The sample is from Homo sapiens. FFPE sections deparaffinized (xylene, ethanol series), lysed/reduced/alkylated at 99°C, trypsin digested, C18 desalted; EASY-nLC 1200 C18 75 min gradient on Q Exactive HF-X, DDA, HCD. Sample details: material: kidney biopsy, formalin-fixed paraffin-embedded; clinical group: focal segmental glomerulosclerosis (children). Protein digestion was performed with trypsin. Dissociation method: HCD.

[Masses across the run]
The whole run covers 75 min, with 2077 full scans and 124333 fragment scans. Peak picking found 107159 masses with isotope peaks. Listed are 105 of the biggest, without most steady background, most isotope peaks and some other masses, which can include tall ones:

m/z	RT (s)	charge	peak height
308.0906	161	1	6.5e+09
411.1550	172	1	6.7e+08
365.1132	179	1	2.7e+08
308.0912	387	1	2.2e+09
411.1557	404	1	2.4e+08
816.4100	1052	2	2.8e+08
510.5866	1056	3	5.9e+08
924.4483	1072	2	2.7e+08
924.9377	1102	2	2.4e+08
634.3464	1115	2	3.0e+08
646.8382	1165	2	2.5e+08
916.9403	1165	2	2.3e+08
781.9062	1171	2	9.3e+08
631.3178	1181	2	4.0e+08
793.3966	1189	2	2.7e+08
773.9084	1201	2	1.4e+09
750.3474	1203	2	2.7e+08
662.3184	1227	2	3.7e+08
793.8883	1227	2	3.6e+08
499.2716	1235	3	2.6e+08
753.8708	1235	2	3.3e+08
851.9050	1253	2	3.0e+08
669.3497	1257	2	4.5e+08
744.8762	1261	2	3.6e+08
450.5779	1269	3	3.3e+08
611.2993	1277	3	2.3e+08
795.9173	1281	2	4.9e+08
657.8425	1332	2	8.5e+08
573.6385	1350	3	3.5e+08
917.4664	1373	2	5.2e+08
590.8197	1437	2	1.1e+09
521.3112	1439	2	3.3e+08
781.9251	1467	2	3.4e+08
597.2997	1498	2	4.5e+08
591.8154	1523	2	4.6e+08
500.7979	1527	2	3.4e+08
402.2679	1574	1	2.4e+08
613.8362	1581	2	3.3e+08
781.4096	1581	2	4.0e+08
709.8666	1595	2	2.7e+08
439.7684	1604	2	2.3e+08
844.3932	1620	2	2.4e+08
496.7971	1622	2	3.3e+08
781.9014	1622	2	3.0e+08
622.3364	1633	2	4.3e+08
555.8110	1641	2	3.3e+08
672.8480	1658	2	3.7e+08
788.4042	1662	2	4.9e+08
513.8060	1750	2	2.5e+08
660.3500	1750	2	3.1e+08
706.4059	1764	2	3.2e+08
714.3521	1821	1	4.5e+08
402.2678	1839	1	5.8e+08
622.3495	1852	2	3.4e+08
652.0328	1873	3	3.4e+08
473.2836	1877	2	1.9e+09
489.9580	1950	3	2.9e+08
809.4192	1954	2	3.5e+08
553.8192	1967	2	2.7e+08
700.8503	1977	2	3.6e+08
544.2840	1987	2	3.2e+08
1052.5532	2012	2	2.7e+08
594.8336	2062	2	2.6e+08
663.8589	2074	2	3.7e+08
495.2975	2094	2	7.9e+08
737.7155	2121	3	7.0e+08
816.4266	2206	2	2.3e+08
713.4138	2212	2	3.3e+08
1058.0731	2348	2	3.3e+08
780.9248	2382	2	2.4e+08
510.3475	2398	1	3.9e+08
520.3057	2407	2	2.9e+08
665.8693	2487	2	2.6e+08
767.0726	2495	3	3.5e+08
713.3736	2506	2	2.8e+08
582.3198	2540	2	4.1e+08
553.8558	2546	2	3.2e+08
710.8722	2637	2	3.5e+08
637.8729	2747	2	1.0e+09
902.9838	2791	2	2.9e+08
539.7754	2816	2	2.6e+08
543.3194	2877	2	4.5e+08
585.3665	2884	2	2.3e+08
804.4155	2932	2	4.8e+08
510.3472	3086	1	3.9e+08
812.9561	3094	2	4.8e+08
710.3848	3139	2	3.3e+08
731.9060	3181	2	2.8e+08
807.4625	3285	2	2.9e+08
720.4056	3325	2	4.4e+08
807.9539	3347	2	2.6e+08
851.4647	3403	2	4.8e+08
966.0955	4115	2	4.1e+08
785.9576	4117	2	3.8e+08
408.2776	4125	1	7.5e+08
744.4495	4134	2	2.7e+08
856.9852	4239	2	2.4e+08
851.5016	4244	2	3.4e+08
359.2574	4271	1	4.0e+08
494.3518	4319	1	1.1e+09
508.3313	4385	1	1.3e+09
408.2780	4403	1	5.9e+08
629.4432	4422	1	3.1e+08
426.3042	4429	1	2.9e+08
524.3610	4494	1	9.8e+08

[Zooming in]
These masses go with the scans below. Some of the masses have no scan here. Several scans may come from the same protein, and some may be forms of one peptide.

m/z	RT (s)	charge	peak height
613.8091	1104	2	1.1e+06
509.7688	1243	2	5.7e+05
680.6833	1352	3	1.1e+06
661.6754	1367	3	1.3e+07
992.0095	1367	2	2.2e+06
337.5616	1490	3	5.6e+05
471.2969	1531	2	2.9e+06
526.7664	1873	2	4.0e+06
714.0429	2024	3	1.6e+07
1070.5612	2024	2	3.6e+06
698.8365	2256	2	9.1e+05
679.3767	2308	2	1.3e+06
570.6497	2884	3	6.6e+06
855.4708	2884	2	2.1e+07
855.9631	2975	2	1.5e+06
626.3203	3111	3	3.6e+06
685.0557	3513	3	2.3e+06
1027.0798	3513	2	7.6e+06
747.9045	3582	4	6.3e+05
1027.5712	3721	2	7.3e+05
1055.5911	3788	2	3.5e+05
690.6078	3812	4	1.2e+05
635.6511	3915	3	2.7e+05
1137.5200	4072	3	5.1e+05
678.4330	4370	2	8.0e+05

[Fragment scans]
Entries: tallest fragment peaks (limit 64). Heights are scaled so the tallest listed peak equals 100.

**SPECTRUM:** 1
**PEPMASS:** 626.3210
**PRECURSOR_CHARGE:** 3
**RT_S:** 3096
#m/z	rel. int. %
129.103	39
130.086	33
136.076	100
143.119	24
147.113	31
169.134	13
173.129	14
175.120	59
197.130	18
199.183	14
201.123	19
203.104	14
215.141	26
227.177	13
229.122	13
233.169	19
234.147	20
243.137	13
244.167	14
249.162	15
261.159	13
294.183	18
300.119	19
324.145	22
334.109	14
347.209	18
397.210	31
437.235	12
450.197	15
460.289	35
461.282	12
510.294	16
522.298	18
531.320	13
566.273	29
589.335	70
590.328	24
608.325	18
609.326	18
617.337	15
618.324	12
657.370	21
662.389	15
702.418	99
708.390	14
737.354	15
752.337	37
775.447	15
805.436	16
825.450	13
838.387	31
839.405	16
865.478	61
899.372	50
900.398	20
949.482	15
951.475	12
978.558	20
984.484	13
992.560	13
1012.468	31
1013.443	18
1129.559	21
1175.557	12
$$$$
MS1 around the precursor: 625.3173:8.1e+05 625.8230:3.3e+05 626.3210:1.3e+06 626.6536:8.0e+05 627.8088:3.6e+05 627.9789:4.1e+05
Best candidate: HWLEGEM(+15.99)LYLELTAR
Reliability: 0.99
Source protein: Retinol-binding protein 5 (RBP5, P82980)
Ions assigned:
Y immonium	136.076
y1	175.120
internal LT-H2O	197.130
internal LT	215.141
internal LE	243.137
b2	324.145
internal GEM(+15.99)	334.109
y3	347.209
b3	437.235
b7^2+	450.197
y4	460.289
b4	566.273
y5	589.335
y6	702.418
b6	752.337
y7	865.478
b7	899.372
y8	978.558
b8	1012.468

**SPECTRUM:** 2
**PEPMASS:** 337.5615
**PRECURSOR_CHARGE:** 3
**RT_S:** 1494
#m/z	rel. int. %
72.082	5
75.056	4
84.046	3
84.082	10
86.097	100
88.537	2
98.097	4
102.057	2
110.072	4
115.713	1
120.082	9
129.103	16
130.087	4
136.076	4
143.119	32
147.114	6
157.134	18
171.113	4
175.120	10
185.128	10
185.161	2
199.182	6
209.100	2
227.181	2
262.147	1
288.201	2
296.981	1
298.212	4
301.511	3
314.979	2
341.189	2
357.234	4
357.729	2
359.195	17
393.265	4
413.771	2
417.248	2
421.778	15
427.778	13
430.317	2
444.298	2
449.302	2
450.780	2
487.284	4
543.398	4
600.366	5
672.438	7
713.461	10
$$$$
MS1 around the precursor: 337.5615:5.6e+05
Best candidate: IALLLKPDK
Reliability: 0.99
Source protein: Retinol-binding protein 5 (RBP5, P82980)
Ions assigned:
K-NH3 immonium	84.082
L/I immonium	86.097
y1-H2O	129.103
y1-NH3	130.087
y1	147.114
a2	157.134
b2	185.128
b3	298.212
y6^2+	357.234
y3	359.195
y7^2+	413.771
y4	487.284
y5	600.366
y6	713.461

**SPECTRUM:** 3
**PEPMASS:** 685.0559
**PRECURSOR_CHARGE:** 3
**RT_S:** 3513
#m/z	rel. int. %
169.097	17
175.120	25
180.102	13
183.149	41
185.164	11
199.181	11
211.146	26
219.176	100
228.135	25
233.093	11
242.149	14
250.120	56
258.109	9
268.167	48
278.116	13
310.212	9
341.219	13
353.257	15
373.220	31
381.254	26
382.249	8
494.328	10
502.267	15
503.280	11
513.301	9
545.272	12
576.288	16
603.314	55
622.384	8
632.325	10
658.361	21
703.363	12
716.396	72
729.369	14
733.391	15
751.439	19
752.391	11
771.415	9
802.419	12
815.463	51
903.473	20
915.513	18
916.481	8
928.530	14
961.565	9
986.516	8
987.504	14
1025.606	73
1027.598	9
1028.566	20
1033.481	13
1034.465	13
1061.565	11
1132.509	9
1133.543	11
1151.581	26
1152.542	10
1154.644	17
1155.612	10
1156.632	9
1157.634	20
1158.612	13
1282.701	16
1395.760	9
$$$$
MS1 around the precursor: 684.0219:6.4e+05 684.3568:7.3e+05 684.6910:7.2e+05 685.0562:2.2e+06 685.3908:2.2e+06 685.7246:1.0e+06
Best candidate: NYPAVIIQEPLVLTEPTR
Reliability: 0.99
Source protein: Dimethylglycine dehydrogenase, mitochondrial (DMGDH, Q9UI17)
Ions assigned:
y1	175.120
a2	250.120
internal PAV	268.167
b2	278.116
internal PLV	310.212
y3	373.220
internal PAVI	381.254
y4	502.267
y9^2+	513.301
b5	545.272
y5	603.314
b6	658.361
y6	716.396
y7	815.463
y8	928.530
y9	1025.606
y10	1154.644
y11	1282.701
y12	1395.760
Looks chimeric with: LNIIIVAEGAIDK (2+), giving b2 228.135, b3 341.219, y5 503.280, y6 632.325, y7 703.363, y9 915.513

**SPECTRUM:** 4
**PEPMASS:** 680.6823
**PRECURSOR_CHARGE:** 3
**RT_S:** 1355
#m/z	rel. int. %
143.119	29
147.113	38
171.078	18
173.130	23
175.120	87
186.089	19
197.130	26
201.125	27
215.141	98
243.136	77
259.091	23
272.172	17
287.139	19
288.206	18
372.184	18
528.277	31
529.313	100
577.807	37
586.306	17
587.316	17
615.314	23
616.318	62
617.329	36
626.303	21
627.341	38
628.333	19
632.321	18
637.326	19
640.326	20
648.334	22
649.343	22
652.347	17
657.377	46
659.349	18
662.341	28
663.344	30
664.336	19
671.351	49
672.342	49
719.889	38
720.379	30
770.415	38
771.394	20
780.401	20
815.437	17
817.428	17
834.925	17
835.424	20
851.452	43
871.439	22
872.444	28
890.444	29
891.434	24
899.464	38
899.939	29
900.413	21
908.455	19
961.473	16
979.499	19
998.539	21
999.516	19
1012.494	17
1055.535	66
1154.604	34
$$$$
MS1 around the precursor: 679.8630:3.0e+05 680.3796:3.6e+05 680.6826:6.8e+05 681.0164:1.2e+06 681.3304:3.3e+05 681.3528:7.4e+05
Best candidate: LEEETGQVVGFH(+57.02)QPGSIR
Reliability: 0.90
Source protein: Dimethylglycine dehydrogenase, mitochondrial (DMGDH, Q9UI17)
Ions assigned:
internal SI-CO	173.130
y1	175.120
internal GQ	186.089
internal SI	201.125
a2	215.141
b2	243.136
internal TGQ	287.139
y2	288.206
b3	372.184
y9^2+	528.277
y5	529.313
y10^2+	577.807
y11^2+	627.341
y6	657.377
y13^2+	719.889
y14^2+	770.415
y15^2+	834.925
y15^2+ 13C	835.424
y7	851.452
y16-H2O^2+	890.444
y16^2+	899.464
y8	998.539
y9	1055.535
y10	1154.604

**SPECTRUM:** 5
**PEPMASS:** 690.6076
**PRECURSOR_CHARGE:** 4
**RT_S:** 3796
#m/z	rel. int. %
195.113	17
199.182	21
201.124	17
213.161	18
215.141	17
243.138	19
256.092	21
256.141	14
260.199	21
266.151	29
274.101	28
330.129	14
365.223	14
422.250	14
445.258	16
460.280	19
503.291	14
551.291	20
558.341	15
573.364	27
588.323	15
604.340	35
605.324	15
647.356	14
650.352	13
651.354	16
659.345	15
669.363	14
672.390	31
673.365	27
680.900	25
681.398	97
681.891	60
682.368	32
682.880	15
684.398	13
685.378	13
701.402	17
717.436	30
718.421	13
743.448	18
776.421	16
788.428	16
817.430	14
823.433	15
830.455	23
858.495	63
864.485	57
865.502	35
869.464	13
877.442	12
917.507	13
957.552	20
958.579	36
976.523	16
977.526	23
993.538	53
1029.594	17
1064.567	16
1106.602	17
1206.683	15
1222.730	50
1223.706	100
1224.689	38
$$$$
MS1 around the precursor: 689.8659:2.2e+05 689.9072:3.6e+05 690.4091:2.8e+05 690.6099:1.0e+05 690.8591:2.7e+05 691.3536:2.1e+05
Best candidate: VLAGLYNPGDGHIDPYSLTM(+15.99)ALAAGAR
Reliability: 0.60
Source protein: Dimethylglycine dehydrogenase, mitochondrial (DMGDH, Q9UI17), if the peptide is right
Ions assigned:
b2	213.161
y5	445.258
y6	558.341
y13^2+	669.363
y8	776.421

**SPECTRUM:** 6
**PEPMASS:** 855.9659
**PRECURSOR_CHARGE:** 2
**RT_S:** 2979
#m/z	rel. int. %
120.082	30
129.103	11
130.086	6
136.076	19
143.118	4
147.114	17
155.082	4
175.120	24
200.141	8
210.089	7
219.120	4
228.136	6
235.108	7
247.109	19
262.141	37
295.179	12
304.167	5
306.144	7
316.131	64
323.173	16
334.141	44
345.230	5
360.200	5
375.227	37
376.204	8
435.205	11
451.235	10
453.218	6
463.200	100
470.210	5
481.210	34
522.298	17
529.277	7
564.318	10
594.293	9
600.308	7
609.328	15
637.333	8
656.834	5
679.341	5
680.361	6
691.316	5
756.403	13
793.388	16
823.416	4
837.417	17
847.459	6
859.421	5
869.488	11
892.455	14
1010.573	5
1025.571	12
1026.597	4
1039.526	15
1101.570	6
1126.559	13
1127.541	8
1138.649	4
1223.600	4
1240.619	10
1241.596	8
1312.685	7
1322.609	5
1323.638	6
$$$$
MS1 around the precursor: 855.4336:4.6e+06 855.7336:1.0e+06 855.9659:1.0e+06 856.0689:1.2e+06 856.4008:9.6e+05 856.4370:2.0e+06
Best candidate: NITDELGVLGVAGPQ(+0.98)AR
Reliability: 0.75
Source protein: Dimethylglycine dehydrogenase, mitochondrial (DMGDH, Q9UI17), if the peptide is right
Ions assigned:
y1	175.120
a2	200.141
b2	228.136
y5	529.277
y6	600.308
y8	756.403
y9	869.488
y11	1025.571
y12	1138.649

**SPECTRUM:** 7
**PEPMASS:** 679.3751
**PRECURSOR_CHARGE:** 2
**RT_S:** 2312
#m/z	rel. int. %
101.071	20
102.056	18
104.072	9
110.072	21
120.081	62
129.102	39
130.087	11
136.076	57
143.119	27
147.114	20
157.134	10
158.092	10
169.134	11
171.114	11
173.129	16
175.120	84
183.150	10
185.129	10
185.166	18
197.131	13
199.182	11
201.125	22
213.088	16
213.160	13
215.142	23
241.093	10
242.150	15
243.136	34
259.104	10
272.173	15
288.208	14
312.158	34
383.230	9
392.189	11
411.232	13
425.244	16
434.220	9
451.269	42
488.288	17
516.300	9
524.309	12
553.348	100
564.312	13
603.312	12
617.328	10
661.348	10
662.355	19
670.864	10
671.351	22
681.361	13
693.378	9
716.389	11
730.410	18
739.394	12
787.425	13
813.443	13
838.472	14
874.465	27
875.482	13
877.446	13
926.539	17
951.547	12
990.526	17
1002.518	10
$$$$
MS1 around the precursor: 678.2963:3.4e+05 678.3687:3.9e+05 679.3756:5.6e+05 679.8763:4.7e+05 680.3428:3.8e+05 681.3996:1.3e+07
Best candidate: LELQSALDAEIR
Reliability: 0.99
Source protein: Serine/threonine-protein kinase MRCK alpha (CDC42BPA, Q5VT25)
Ions assigned:
Q immonium	101.071
E immonium	102.056
y1-NH3	158.092
y1	175.120
a2	215.142
b2	243.136
y2	288.208
y4	488.288
y5	603.312
precursor-NH3^2+	670.864
y6	716.389
y7	787.425
y8	874.465
y9	1002.518

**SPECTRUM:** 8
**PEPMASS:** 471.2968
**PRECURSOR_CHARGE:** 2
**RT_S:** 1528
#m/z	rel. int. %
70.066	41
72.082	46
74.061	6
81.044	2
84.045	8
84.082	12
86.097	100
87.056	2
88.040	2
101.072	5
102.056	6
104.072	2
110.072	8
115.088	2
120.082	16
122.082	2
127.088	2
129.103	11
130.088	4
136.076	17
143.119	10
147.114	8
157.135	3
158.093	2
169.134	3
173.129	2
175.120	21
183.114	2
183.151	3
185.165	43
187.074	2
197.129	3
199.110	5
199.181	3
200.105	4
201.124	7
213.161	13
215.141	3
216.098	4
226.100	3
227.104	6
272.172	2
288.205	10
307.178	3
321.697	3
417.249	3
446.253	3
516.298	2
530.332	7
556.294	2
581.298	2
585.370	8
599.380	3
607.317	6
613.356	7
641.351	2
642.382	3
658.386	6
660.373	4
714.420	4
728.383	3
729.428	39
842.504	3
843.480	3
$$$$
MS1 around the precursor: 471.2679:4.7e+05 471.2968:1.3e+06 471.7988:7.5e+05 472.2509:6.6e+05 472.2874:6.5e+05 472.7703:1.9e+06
Best candidate: VIAQLEIR
Reliability: 0.99
Source protein: Microtubule-actin cross-linking factor 1, isoforms 1/2/3/4/5 (MACF1, Q9UPN3)
Ions assigned:
V immonium	72.082
E-H2O immonium	84.045
L/I immonium	86.097
Q immonium	101.072
E immonium	102.056
y1-NH3	158.093
y1	175.120
a2	185.165
internal AQ	200.105
b2	213.161
y2	288.205
y3	417.249
y4	530.332
y5	658.386
y6	729.428

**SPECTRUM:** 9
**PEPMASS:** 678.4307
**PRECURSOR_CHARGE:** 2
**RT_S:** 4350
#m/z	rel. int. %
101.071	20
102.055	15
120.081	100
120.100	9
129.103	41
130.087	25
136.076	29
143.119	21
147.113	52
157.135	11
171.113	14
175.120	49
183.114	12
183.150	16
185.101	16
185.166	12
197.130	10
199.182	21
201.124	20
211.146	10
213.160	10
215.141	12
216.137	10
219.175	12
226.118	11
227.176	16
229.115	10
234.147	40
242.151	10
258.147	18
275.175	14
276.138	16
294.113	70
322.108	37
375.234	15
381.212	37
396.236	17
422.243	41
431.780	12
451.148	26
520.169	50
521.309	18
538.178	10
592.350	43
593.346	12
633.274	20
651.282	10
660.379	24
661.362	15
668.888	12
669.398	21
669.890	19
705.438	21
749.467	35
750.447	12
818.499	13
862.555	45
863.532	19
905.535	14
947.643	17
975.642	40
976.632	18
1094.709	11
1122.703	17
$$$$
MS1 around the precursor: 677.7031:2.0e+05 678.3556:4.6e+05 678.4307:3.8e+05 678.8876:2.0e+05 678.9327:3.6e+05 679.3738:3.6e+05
Best candidate: (+27.99)-RPLILQLIFSK
Reliability: 0.50
Source protein: Dynamin-2 (DNM2, P50570), if the peptide is right
Ions assigned:
Q immonium	101.071
F immonium	120.081
y1-H2O	129.103
y1-NH3	130.087
y1	147.113
b1	185.101
y2-H2O	216.137
y2	234.147
b6^2+	375.234
y3	381.212
b7^2+	431.780
b6	749.467
b7	862.555
a8	947.643
b8	975.642
a9	1094.709
b9	1122.703

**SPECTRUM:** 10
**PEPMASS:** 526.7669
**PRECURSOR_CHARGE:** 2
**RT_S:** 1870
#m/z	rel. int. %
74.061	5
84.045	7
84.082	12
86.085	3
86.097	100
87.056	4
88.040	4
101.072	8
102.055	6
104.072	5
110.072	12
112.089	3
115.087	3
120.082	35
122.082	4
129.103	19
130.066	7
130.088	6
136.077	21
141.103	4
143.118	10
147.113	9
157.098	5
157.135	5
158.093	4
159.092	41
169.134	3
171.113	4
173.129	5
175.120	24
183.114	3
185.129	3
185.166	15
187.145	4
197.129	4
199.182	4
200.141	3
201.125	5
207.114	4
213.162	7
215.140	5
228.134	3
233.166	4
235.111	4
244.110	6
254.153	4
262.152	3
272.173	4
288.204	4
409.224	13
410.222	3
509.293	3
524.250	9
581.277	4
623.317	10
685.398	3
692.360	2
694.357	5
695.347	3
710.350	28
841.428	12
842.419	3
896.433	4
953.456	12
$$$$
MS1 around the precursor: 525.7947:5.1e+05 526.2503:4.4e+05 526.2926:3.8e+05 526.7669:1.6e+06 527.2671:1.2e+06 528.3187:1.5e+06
Best candidate: VGWSVDFSR
Reliability: 0.99
Source protein: Heterogeneous nuclear ribonucleoprotein U-like protein 2 (HNRNPUL2, Q1KMD3)
Ions assigned:
D immonium	88.040
R-NH3 immonium	112.089
F immonium	120.082
a2	129.103
b2	157.098
y1-NH3	158.093
W immonium	159.092
y1	175.120
y2	262.152
y3	409.224
y4	524.250
y5	623.317
y6	710.350
y7	896.433
y8	953.456

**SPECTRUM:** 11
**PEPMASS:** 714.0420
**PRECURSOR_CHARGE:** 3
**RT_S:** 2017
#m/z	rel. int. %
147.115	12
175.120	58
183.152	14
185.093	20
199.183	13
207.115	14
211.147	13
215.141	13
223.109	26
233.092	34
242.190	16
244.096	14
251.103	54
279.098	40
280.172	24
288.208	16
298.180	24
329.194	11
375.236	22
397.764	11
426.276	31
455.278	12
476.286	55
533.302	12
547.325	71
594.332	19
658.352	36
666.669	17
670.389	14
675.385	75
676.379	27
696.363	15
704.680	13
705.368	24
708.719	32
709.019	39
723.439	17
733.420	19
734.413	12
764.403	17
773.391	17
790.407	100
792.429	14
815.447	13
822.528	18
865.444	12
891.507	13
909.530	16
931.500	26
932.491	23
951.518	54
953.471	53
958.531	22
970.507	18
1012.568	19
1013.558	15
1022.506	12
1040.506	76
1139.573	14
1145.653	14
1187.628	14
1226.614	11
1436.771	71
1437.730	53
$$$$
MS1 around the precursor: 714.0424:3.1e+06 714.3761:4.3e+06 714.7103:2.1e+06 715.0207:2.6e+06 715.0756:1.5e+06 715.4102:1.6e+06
Best candidate: YDPSLKPLSVSYDQATSLR
Reliability: 0.99
Source protein: Carbonic anhydrase 2 (CA2, P00918)
Ions assigned:
y1	175.120
internal PL-CO	183.152
internal PS	185.093
internal PL	211.147
internal DQ	244.096
a2	251.103
b2	279.098
y2	288.208
y3	375.236
internal PSLK	426.276
y4	476.286
y5	547.325
y6-NH3	658.352
y6	675.385
y7-NH3	773.391
y7	790.407
y17^2+	931.500
y8	953.471
y9-H2O	1022.506
y9	1040.506
y10	1139.573
b11	1187.628
y11	1226.614

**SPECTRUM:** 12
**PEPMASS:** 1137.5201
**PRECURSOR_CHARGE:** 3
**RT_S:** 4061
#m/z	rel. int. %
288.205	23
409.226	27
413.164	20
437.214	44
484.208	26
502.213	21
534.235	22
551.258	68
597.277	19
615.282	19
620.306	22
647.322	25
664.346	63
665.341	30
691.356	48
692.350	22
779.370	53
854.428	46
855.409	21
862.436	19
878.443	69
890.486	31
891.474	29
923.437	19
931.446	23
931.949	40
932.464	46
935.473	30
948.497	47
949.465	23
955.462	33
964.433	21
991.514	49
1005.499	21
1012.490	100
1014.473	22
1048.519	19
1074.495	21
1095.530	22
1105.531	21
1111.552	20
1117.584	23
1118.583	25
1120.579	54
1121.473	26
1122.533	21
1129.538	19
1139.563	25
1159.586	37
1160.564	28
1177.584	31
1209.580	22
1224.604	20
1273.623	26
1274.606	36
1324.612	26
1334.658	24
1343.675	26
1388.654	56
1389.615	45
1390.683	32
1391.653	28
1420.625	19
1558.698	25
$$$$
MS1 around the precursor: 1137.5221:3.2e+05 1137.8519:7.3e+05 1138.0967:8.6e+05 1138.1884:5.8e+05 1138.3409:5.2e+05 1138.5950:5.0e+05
Best candidate: EDSVALYDAIM(+15.99)NAGQEEGIDNFGTYAM(+15.99)NALR
Reliability: 0.90
Source protein: Dimethylglycine dehydrogenase, mitochondrial (DMGDH, Q9UI17)
Ions assigned:
y2	288.205
b4-H2O	413.164
b5-H2O	484.208
b5	502.213
b6-H2O	597.277
y5	620.306
y6	691.356
y7	854.428
y8-CH4SO	891.474
y9-CH4SO	948.497
y8	955.462
b9	964.433
y9	1012.490
y11	1273.623
y25-H2O^2+	1389.615

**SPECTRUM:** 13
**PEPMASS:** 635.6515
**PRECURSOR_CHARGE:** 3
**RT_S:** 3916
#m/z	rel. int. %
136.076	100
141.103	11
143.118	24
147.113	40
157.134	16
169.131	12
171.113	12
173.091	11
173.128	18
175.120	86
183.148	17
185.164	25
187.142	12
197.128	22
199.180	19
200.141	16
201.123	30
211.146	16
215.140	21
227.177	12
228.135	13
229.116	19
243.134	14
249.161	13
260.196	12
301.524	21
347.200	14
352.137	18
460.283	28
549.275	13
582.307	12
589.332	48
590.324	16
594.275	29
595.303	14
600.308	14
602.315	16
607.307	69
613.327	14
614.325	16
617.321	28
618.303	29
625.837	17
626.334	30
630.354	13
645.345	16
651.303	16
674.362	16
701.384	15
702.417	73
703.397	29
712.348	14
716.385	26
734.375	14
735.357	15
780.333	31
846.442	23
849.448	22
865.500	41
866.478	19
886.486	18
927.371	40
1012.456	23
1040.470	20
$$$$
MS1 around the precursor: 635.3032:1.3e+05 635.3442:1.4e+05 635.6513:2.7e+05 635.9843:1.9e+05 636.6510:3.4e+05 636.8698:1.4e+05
Compared with scan 1, this peptide measures about 27.99 Da heavier. The peaks in common include that scan's y1, y3, y4, y5 and y6. Shifted by that mass: scan 1's b2 to 352.137, b4 to 594.275, b6 to 780.333, b7 to 927.371, b8 to 1040.470.
Best candidate: (+27.99)-HWLEGEM(+15.99)LYLELTAR
Reliability: 0.85
Source protein: Retinol-binding protein 5 (RBP5, P82980)
Ions assigned:
Y immonium	136.076
y1	175.120
y3	347.200
b2	352.137
y4	460.283
y5	589.332
b4	594.275
y6	702.417
y12-NH3^2+	712.348
b6	780.333
b7	927.371
a8	1012.456
b8	1040.470

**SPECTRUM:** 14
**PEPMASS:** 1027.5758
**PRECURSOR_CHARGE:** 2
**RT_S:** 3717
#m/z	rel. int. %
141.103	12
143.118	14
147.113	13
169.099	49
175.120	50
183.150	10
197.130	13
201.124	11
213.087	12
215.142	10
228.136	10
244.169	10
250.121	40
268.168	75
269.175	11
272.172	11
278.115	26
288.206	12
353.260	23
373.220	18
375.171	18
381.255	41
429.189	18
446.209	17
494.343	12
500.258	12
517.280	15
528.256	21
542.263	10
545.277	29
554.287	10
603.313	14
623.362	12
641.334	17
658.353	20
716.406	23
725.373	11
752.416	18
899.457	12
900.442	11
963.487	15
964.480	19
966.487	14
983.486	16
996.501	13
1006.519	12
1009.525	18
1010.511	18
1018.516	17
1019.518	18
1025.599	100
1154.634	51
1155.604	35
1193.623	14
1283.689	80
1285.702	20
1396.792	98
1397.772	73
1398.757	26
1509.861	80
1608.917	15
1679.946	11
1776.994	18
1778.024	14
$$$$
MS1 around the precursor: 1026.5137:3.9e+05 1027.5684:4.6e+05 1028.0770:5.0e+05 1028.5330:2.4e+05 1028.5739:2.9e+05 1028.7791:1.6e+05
Compared with scan 3, the neutral mass is about 0.99 Da heavier. The peaks in common include scan 3's b5, b6, y1, y3, y5, y6, y9 and y10. Moved by the same mass: scan 3's y11 to 1283.689.
Best candidate: NYPAVIIQ(+0.98)EPLVLTEPTR
Reliability: 0.98
Source protein: Dimethylglycine dehydrogenase, mitochondrial (DMGDH, Q9UI17)
Ions assigned:
internal PA-CO	141.103
internal PA	169.099
y1	175.120
internal LT-H2O	197.130
internal LT	215.142
a2	250.121
internal PAV	268.168
b2	278.115
y3	373.220
b3	375.171
b4	446.209
a5	517.280
b5	545.277
y5	603.313
b6-NH3	641.334
b6	658.353
y6	716.406
y9	1025.599
y10	1154.634
y11	1283.689
y12	1396.792
y13	1509.861
y14	1608.917
y15	1679.946
y16	1776.994

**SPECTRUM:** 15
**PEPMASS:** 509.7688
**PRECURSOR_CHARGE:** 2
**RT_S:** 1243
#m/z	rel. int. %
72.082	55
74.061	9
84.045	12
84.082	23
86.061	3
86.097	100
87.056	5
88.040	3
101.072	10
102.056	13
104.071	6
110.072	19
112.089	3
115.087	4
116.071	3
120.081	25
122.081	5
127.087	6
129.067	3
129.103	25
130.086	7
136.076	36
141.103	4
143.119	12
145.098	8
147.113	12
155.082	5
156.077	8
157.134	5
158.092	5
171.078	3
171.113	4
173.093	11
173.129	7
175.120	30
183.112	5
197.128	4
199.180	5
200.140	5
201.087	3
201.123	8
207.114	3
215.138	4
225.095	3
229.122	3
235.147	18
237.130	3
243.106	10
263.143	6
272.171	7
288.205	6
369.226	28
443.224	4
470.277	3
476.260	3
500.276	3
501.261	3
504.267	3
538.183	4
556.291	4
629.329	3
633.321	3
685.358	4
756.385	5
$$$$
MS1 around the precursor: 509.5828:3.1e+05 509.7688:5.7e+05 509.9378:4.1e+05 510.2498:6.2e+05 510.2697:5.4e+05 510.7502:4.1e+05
Best candidate: VYAELTVSH
Reliability: 0.40
Source protein: Dimethylglycine dehydrogenase, mitochondrial (DMGDH, Q9UI17), if the peptide is right
Ions assigned:
V immonium	72.082
T immonium	74.061
E-H2O immonium	84.045
L/I immonium	86.097
E immonium	102.056
H immonium	110.072
Y immonium	136.076
y1	156.077
internal AE-CO	173.093
internal TV-CO	173.129
internal TV-H2O	183.112
internal LT-H2O	197.128
internal AE	201.087
internal TV	201.123
internal LT	215.138
y2-H2O	225.095
a2	235.147
y2	243.106
b2	263.143
y4	443.224
y6	685.358
y7	756.385

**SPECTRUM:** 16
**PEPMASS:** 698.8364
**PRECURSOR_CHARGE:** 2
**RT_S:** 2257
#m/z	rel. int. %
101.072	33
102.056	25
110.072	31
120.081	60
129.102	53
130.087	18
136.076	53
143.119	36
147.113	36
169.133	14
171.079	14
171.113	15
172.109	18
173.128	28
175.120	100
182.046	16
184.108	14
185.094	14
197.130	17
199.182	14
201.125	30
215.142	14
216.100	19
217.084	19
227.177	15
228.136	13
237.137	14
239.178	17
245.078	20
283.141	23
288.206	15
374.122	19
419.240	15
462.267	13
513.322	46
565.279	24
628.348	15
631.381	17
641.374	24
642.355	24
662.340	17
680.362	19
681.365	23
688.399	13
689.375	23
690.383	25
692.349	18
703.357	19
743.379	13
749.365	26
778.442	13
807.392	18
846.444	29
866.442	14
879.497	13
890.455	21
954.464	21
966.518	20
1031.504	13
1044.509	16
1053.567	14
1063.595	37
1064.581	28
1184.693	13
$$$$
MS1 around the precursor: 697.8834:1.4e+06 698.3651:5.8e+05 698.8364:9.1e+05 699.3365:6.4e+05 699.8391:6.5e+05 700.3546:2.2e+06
Best candidate: unidentified

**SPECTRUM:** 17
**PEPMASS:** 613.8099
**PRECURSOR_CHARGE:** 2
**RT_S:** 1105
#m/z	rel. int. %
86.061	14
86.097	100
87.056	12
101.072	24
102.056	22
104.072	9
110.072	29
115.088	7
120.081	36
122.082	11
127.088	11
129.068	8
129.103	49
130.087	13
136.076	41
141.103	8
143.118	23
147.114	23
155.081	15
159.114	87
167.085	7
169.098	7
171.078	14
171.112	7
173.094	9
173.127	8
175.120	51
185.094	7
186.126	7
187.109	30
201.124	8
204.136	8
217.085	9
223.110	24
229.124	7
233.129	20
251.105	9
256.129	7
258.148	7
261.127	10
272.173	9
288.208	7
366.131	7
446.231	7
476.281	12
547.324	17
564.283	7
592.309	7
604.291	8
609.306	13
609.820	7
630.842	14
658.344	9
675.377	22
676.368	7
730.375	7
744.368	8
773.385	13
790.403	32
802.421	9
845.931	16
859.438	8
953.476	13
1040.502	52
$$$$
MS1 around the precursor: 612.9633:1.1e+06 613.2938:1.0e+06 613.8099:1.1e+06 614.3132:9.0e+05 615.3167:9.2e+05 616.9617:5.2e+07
Relative to scan 11, the neutral mass is about 913.50 Da lighter. Shared peaks include scan 11's y1, y2, y4, y5, y6, y7, y8 and y9.
Best candidate: SVSYDQATSLR
Reliability: 0.99
Source protein: Carbonic anhydrase 2 (CA2, P00918)
Ions assigned:
L/I immonium	86.097
Q immonium	101.072
Y immonium	136.076
internal AT-H2O	155.081
a2	159.114
b2-H2O	169.098
internal AT	173.094
y1	175.120
b2	187.109
internal SL	201.124
internal SY-CO	223.110
internal SY	251.105
b3-H2O	256.129
y2	288.208
internal SYD	366.131
y4	476.281
y5	547.324
y6-NH3	658.344
y6	675.377
y7-NH3	773.385
y7	790.403
y8	953.476
y9	1040.502

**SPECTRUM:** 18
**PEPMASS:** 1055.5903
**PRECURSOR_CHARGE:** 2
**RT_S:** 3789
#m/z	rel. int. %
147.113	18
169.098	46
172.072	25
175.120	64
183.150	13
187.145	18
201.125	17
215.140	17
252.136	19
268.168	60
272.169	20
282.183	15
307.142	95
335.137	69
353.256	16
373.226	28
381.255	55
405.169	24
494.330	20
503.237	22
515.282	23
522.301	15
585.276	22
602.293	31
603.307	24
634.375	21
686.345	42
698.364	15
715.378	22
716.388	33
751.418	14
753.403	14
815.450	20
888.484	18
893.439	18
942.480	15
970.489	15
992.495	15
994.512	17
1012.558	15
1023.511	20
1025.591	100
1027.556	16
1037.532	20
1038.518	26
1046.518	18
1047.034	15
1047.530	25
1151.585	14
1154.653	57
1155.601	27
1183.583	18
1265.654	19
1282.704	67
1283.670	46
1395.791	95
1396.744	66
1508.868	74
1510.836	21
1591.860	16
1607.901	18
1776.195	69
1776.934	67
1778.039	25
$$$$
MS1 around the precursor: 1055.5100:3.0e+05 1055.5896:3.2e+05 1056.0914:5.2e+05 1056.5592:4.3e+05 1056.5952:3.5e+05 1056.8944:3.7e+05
Relative to scan 3, this peptide measures about 57.02 Da heavier. Recurring here: scan 3's y3, y5, y6, y7, y9, y10, y11 and y12. Moved by the same mass: that scan's b2 to 335.137, b5 to 602.293, b6 to 715.378.
Best candidate: (+57.02)-NYPAVIIQEPLVLTEPTR
Reliability: 0.75
Source protein: Dimethylglycine dehydrogenase, mitochondrial (DMGDH, Q9UI17), if the peptide is right
Ions assigned:
internal PA	169.098
b1	172.072
y1	175.120
internal LT-CO	187.145
internal LT	215.140
internal PAV	268.168
a2	307.142
b2	335.137
y3	373.226
b5-NH3	585.276
b5	602.293
y5	603.307
b6-NH3	698.364
b6	715.378
y6	716.388
y7	815.450
y9	1025.591
y10	1154.653
y11-NH3	1265.654
y11	1282.704
y12	1395.791
y13	1508.868
b14-NH3	1591.860

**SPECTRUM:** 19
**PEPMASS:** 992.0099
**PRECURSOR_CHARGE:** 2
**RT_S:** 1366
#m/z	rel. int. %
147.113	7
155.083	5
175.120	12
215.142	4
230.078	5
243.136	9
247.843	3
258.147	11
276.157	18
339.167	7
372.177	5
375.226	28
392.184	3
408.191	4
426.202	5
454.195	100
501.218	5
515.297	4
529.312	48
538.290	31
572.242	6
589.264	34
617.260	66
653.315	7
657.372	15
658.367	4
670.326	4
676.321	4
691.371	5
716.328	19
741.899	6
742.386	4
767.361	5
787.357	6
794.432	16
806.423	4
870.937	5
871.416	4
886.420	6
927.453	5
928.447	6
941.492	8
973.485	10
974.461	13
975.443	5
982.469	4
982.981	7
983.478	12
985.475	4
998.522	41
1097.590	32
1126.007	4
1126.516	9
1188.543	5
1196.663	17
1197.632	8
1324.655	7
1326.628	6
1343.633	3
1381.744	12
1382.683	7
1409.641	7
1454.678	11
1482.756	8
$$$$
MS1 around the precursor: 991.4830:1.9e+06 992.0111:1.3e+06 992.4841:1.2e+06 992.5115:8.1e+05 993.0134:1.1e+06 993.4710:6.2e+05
Compared with scan 4, the neutral mass is about 57.02 Da lighter. The peaks in common include that scan's b2, b3, y1, y5 and y6. Shifted by that mass, divided by the ion's charge: that scan's y7 to 794.432, y9 to 998.522, y10 to 1097.590, y13^2+ to 691.371, y14^2+ to 741.899.
Best candidate: LEEETGQVVGFHQPGSIR
Reliability: 0.99
Source protein: Dimethylglycine dehydrogenase, mitochondrial (DMGDH, Q9UI17)
Ions assigned:
y1	175.120
a2	215.142
b2	243.136
internal GSI	258.147
b3	372.177
b4	501.218
y5	529.312
y6	657.372
y13^2+	691.371
y14^2+	741.899
b14-H2O^2+	767.361
b7	787.357
y7	794.432
y15^2+	806.423
y16^2+	870.937
b8	886.420
y8	941.492
precursor-H2O^2+	982.981
precursor-NH3^2+	983.478
b9	985.475
y9	998.522
y10	1097.590
y11	1196.663
b12	1326.628
y13	1381.744
b13	1454.678
y14	1482.756

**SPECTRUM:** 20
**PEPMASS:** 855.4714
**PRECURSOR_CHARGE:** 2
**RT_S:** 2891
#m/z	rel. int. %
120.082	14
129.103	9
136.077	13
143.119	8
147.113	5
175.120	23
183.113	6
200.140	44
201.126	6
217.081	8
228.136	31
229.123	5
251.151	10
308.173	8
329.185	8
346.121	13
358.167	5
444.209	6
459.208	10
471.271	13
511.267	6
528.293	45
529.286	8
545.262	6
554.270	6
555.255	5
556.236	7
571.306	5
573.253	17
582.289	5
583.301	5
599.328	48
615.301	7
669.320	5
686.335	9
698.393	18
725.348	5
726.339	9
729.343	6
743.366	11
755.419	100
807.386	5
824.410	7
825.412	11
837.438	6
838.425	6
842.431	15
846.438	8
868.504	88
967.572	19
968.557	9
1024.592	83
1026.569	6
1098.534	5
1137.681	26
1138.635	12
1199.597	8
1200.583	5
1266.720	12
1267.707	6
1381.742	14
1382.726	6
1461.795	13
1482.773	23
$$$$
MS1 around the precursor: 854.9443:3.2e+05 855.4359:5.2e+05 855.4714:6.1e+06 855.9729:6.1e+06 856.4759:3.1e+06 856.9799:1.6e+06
Best candidate: NITDELGVLGVAGPQAR
Reliability: 0.99
Source protein: Dimethylglycine dehydrogenase, mitochondrial (DMGDH, Q9UI17)
Ions assigned:
y1	175.120
a2	200.140
internal TD	217.081
b2	228.136
b3	329.185
b4	444.209
internal ITDE	459.208
y4	471.271
y5-NH3	511.267
y5	528.293
a5	545.262
b5	573.253
y6	599.328
b6-NH3	669.320
b6	686.335
y7	698.393
b7-H2O	725.348
b7-NH3	726.339
b7	743.366
y8	755.419
b8-H2O	824.410
b8-NH3	825.412
b8	842.431
y9	868.504
y10	967.572
y11	1024.592
y12	1137.681
y13	1266.720
y14	1381.742

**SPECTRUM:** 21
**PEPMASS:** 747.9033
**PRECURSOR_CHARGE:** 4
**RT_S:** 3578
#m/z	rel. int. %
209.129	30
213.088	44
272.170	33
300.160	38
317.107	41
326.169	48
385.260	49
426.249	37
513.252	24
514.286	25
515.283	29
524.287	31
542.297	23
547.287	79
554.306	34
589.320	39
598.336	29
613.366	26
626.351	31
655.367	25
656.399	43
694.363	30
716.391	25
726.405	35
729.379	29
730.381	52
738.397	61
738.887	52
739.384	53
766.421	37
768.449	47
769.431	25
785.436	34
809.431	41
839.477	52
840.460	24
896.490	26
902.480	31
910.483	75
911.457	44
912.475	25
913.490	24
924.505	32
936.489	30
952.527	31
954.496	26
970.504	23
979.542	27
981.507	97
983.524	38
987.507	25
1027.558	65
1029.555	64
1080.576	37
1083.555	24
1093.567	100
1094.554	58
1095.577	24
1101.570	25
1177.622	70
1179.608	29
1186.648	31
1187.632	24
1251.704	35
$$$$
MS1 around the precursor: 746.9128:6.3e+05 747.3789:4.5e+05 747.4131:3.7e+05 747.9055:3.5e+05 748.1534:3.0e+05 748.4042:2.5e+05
Best candidate: ADIINVVNGPITYSPDILPM(+15.99)VGPHQGVR
Reliability: 0.60
Source protein: Dimethylglycine dehydrogenase, mitochondrial (DMGDH, Q9UI17), if the peptide is right
Ions assigned:
b3	300.160
y10^2+	547.287
b6	626.351
y14^2+	766.421
b8	839.477
b9	896.490
y10	1093.567

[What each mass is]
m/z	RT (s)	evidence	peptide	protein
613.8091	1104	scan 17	SVSYDQATSLR	CA2
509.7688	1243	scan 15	VYAELTVSH (only a guess)	DMGDH, if the peptide is right
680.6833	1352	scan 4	LEEETGQVVGFH(+57.02)QPGSIR	DMGDH
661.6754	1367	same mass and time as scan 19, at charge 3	LEEETGQVVGFHQPGSIR	DMGDH
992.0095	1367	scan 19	LEEETGQVVGFHQPGSIR	DMGDH
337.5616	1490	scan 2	IALLLKPDK	RBP5
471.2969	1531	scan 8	VIAQLEIR	MACF1
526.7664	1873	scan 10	VGWSVDFSR	HNRNPUL2
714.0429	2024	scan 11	YDPSLKPLSVSYDQATSLR	CA2
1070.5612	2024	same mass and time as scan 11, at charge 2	YDPSLKPLSVSYDQATSLR	CA2
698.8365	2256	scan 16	unassigned	-
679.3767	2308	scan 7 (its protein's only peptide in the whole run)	LELQSALDAEIR	CDC42BPA (rests on one peptide)
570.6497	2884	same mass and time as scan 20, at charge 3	NITDELGVLGVAGPQAR	DMGDH
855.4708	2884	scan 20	NITDELGVLGVAGPQAR	DMGDH
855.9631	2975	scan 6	NITDELGVLGVAGPQ(+0.98)AR (uncertain)	DMGDH, if the peptide is right
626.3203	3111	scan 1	HWLEGEM(+15.99)LYLELTAR	RBP5
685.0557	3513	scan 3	NYPAVIIQEPLVLTEPTR	DMGDH
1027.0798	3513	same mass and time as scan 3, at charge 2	NYPAVIIQEPLVLTEPTR	DMGDH
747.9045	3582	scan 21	ADIINVVNGPITYSPDILPM(+15.99)VGPHQGVR (uncertain)	DMGDH, if the peptide is right
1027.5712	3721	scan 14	NYPAVIIQ(+0.98)EPLVLTEPTR	DMGDH
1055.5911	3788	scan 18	(+57.02)-NYPAVIIQEPLVLTEPTR (uncertain)	DMGDH, if the peptide is right
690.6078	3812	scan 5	VLAGLYNPGDGHIDPYSLTM(+15.99)ALAAGAR (uncertain)	DMGDH, if the peptide is right
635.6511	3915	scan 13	(+27.99)-HWLEGEM(+15.99)LYLELTAR	RBP5
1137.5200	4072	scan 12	EDSVALYDAIM(+15.99)NAGQEEGIDNFGTYAM(+15.99)NALR	DMGDH
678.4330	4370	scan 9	(+27.99)-RPLILQLIFSK (uncertain)	DNM2, if the peptide is right

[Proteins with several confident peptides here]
- Scans 1, 2 and 13: 2 peptides of Retinol-binding protein 5 (RBP5, P82980). These scans cover residues 33-41 and 109-123 of its 135 residues.
- Scans 3, 4, 12, 14, 19 and 20: 4 peptides of Dimethylglycine dehydrogenase, mitochondrial (DMGDH, Q9UI17). These scans cover residues 119-136, 622-638, 689-719 and 837-854 of its 866 residues. Scans 5, 6, 15, 18 and 21 may belong here too.
- Scans 11 and 17: 2 peptides of Carbonic anhydrase 2 (CA2, P00918). These scans cover residues 40-58 of its 260 residues.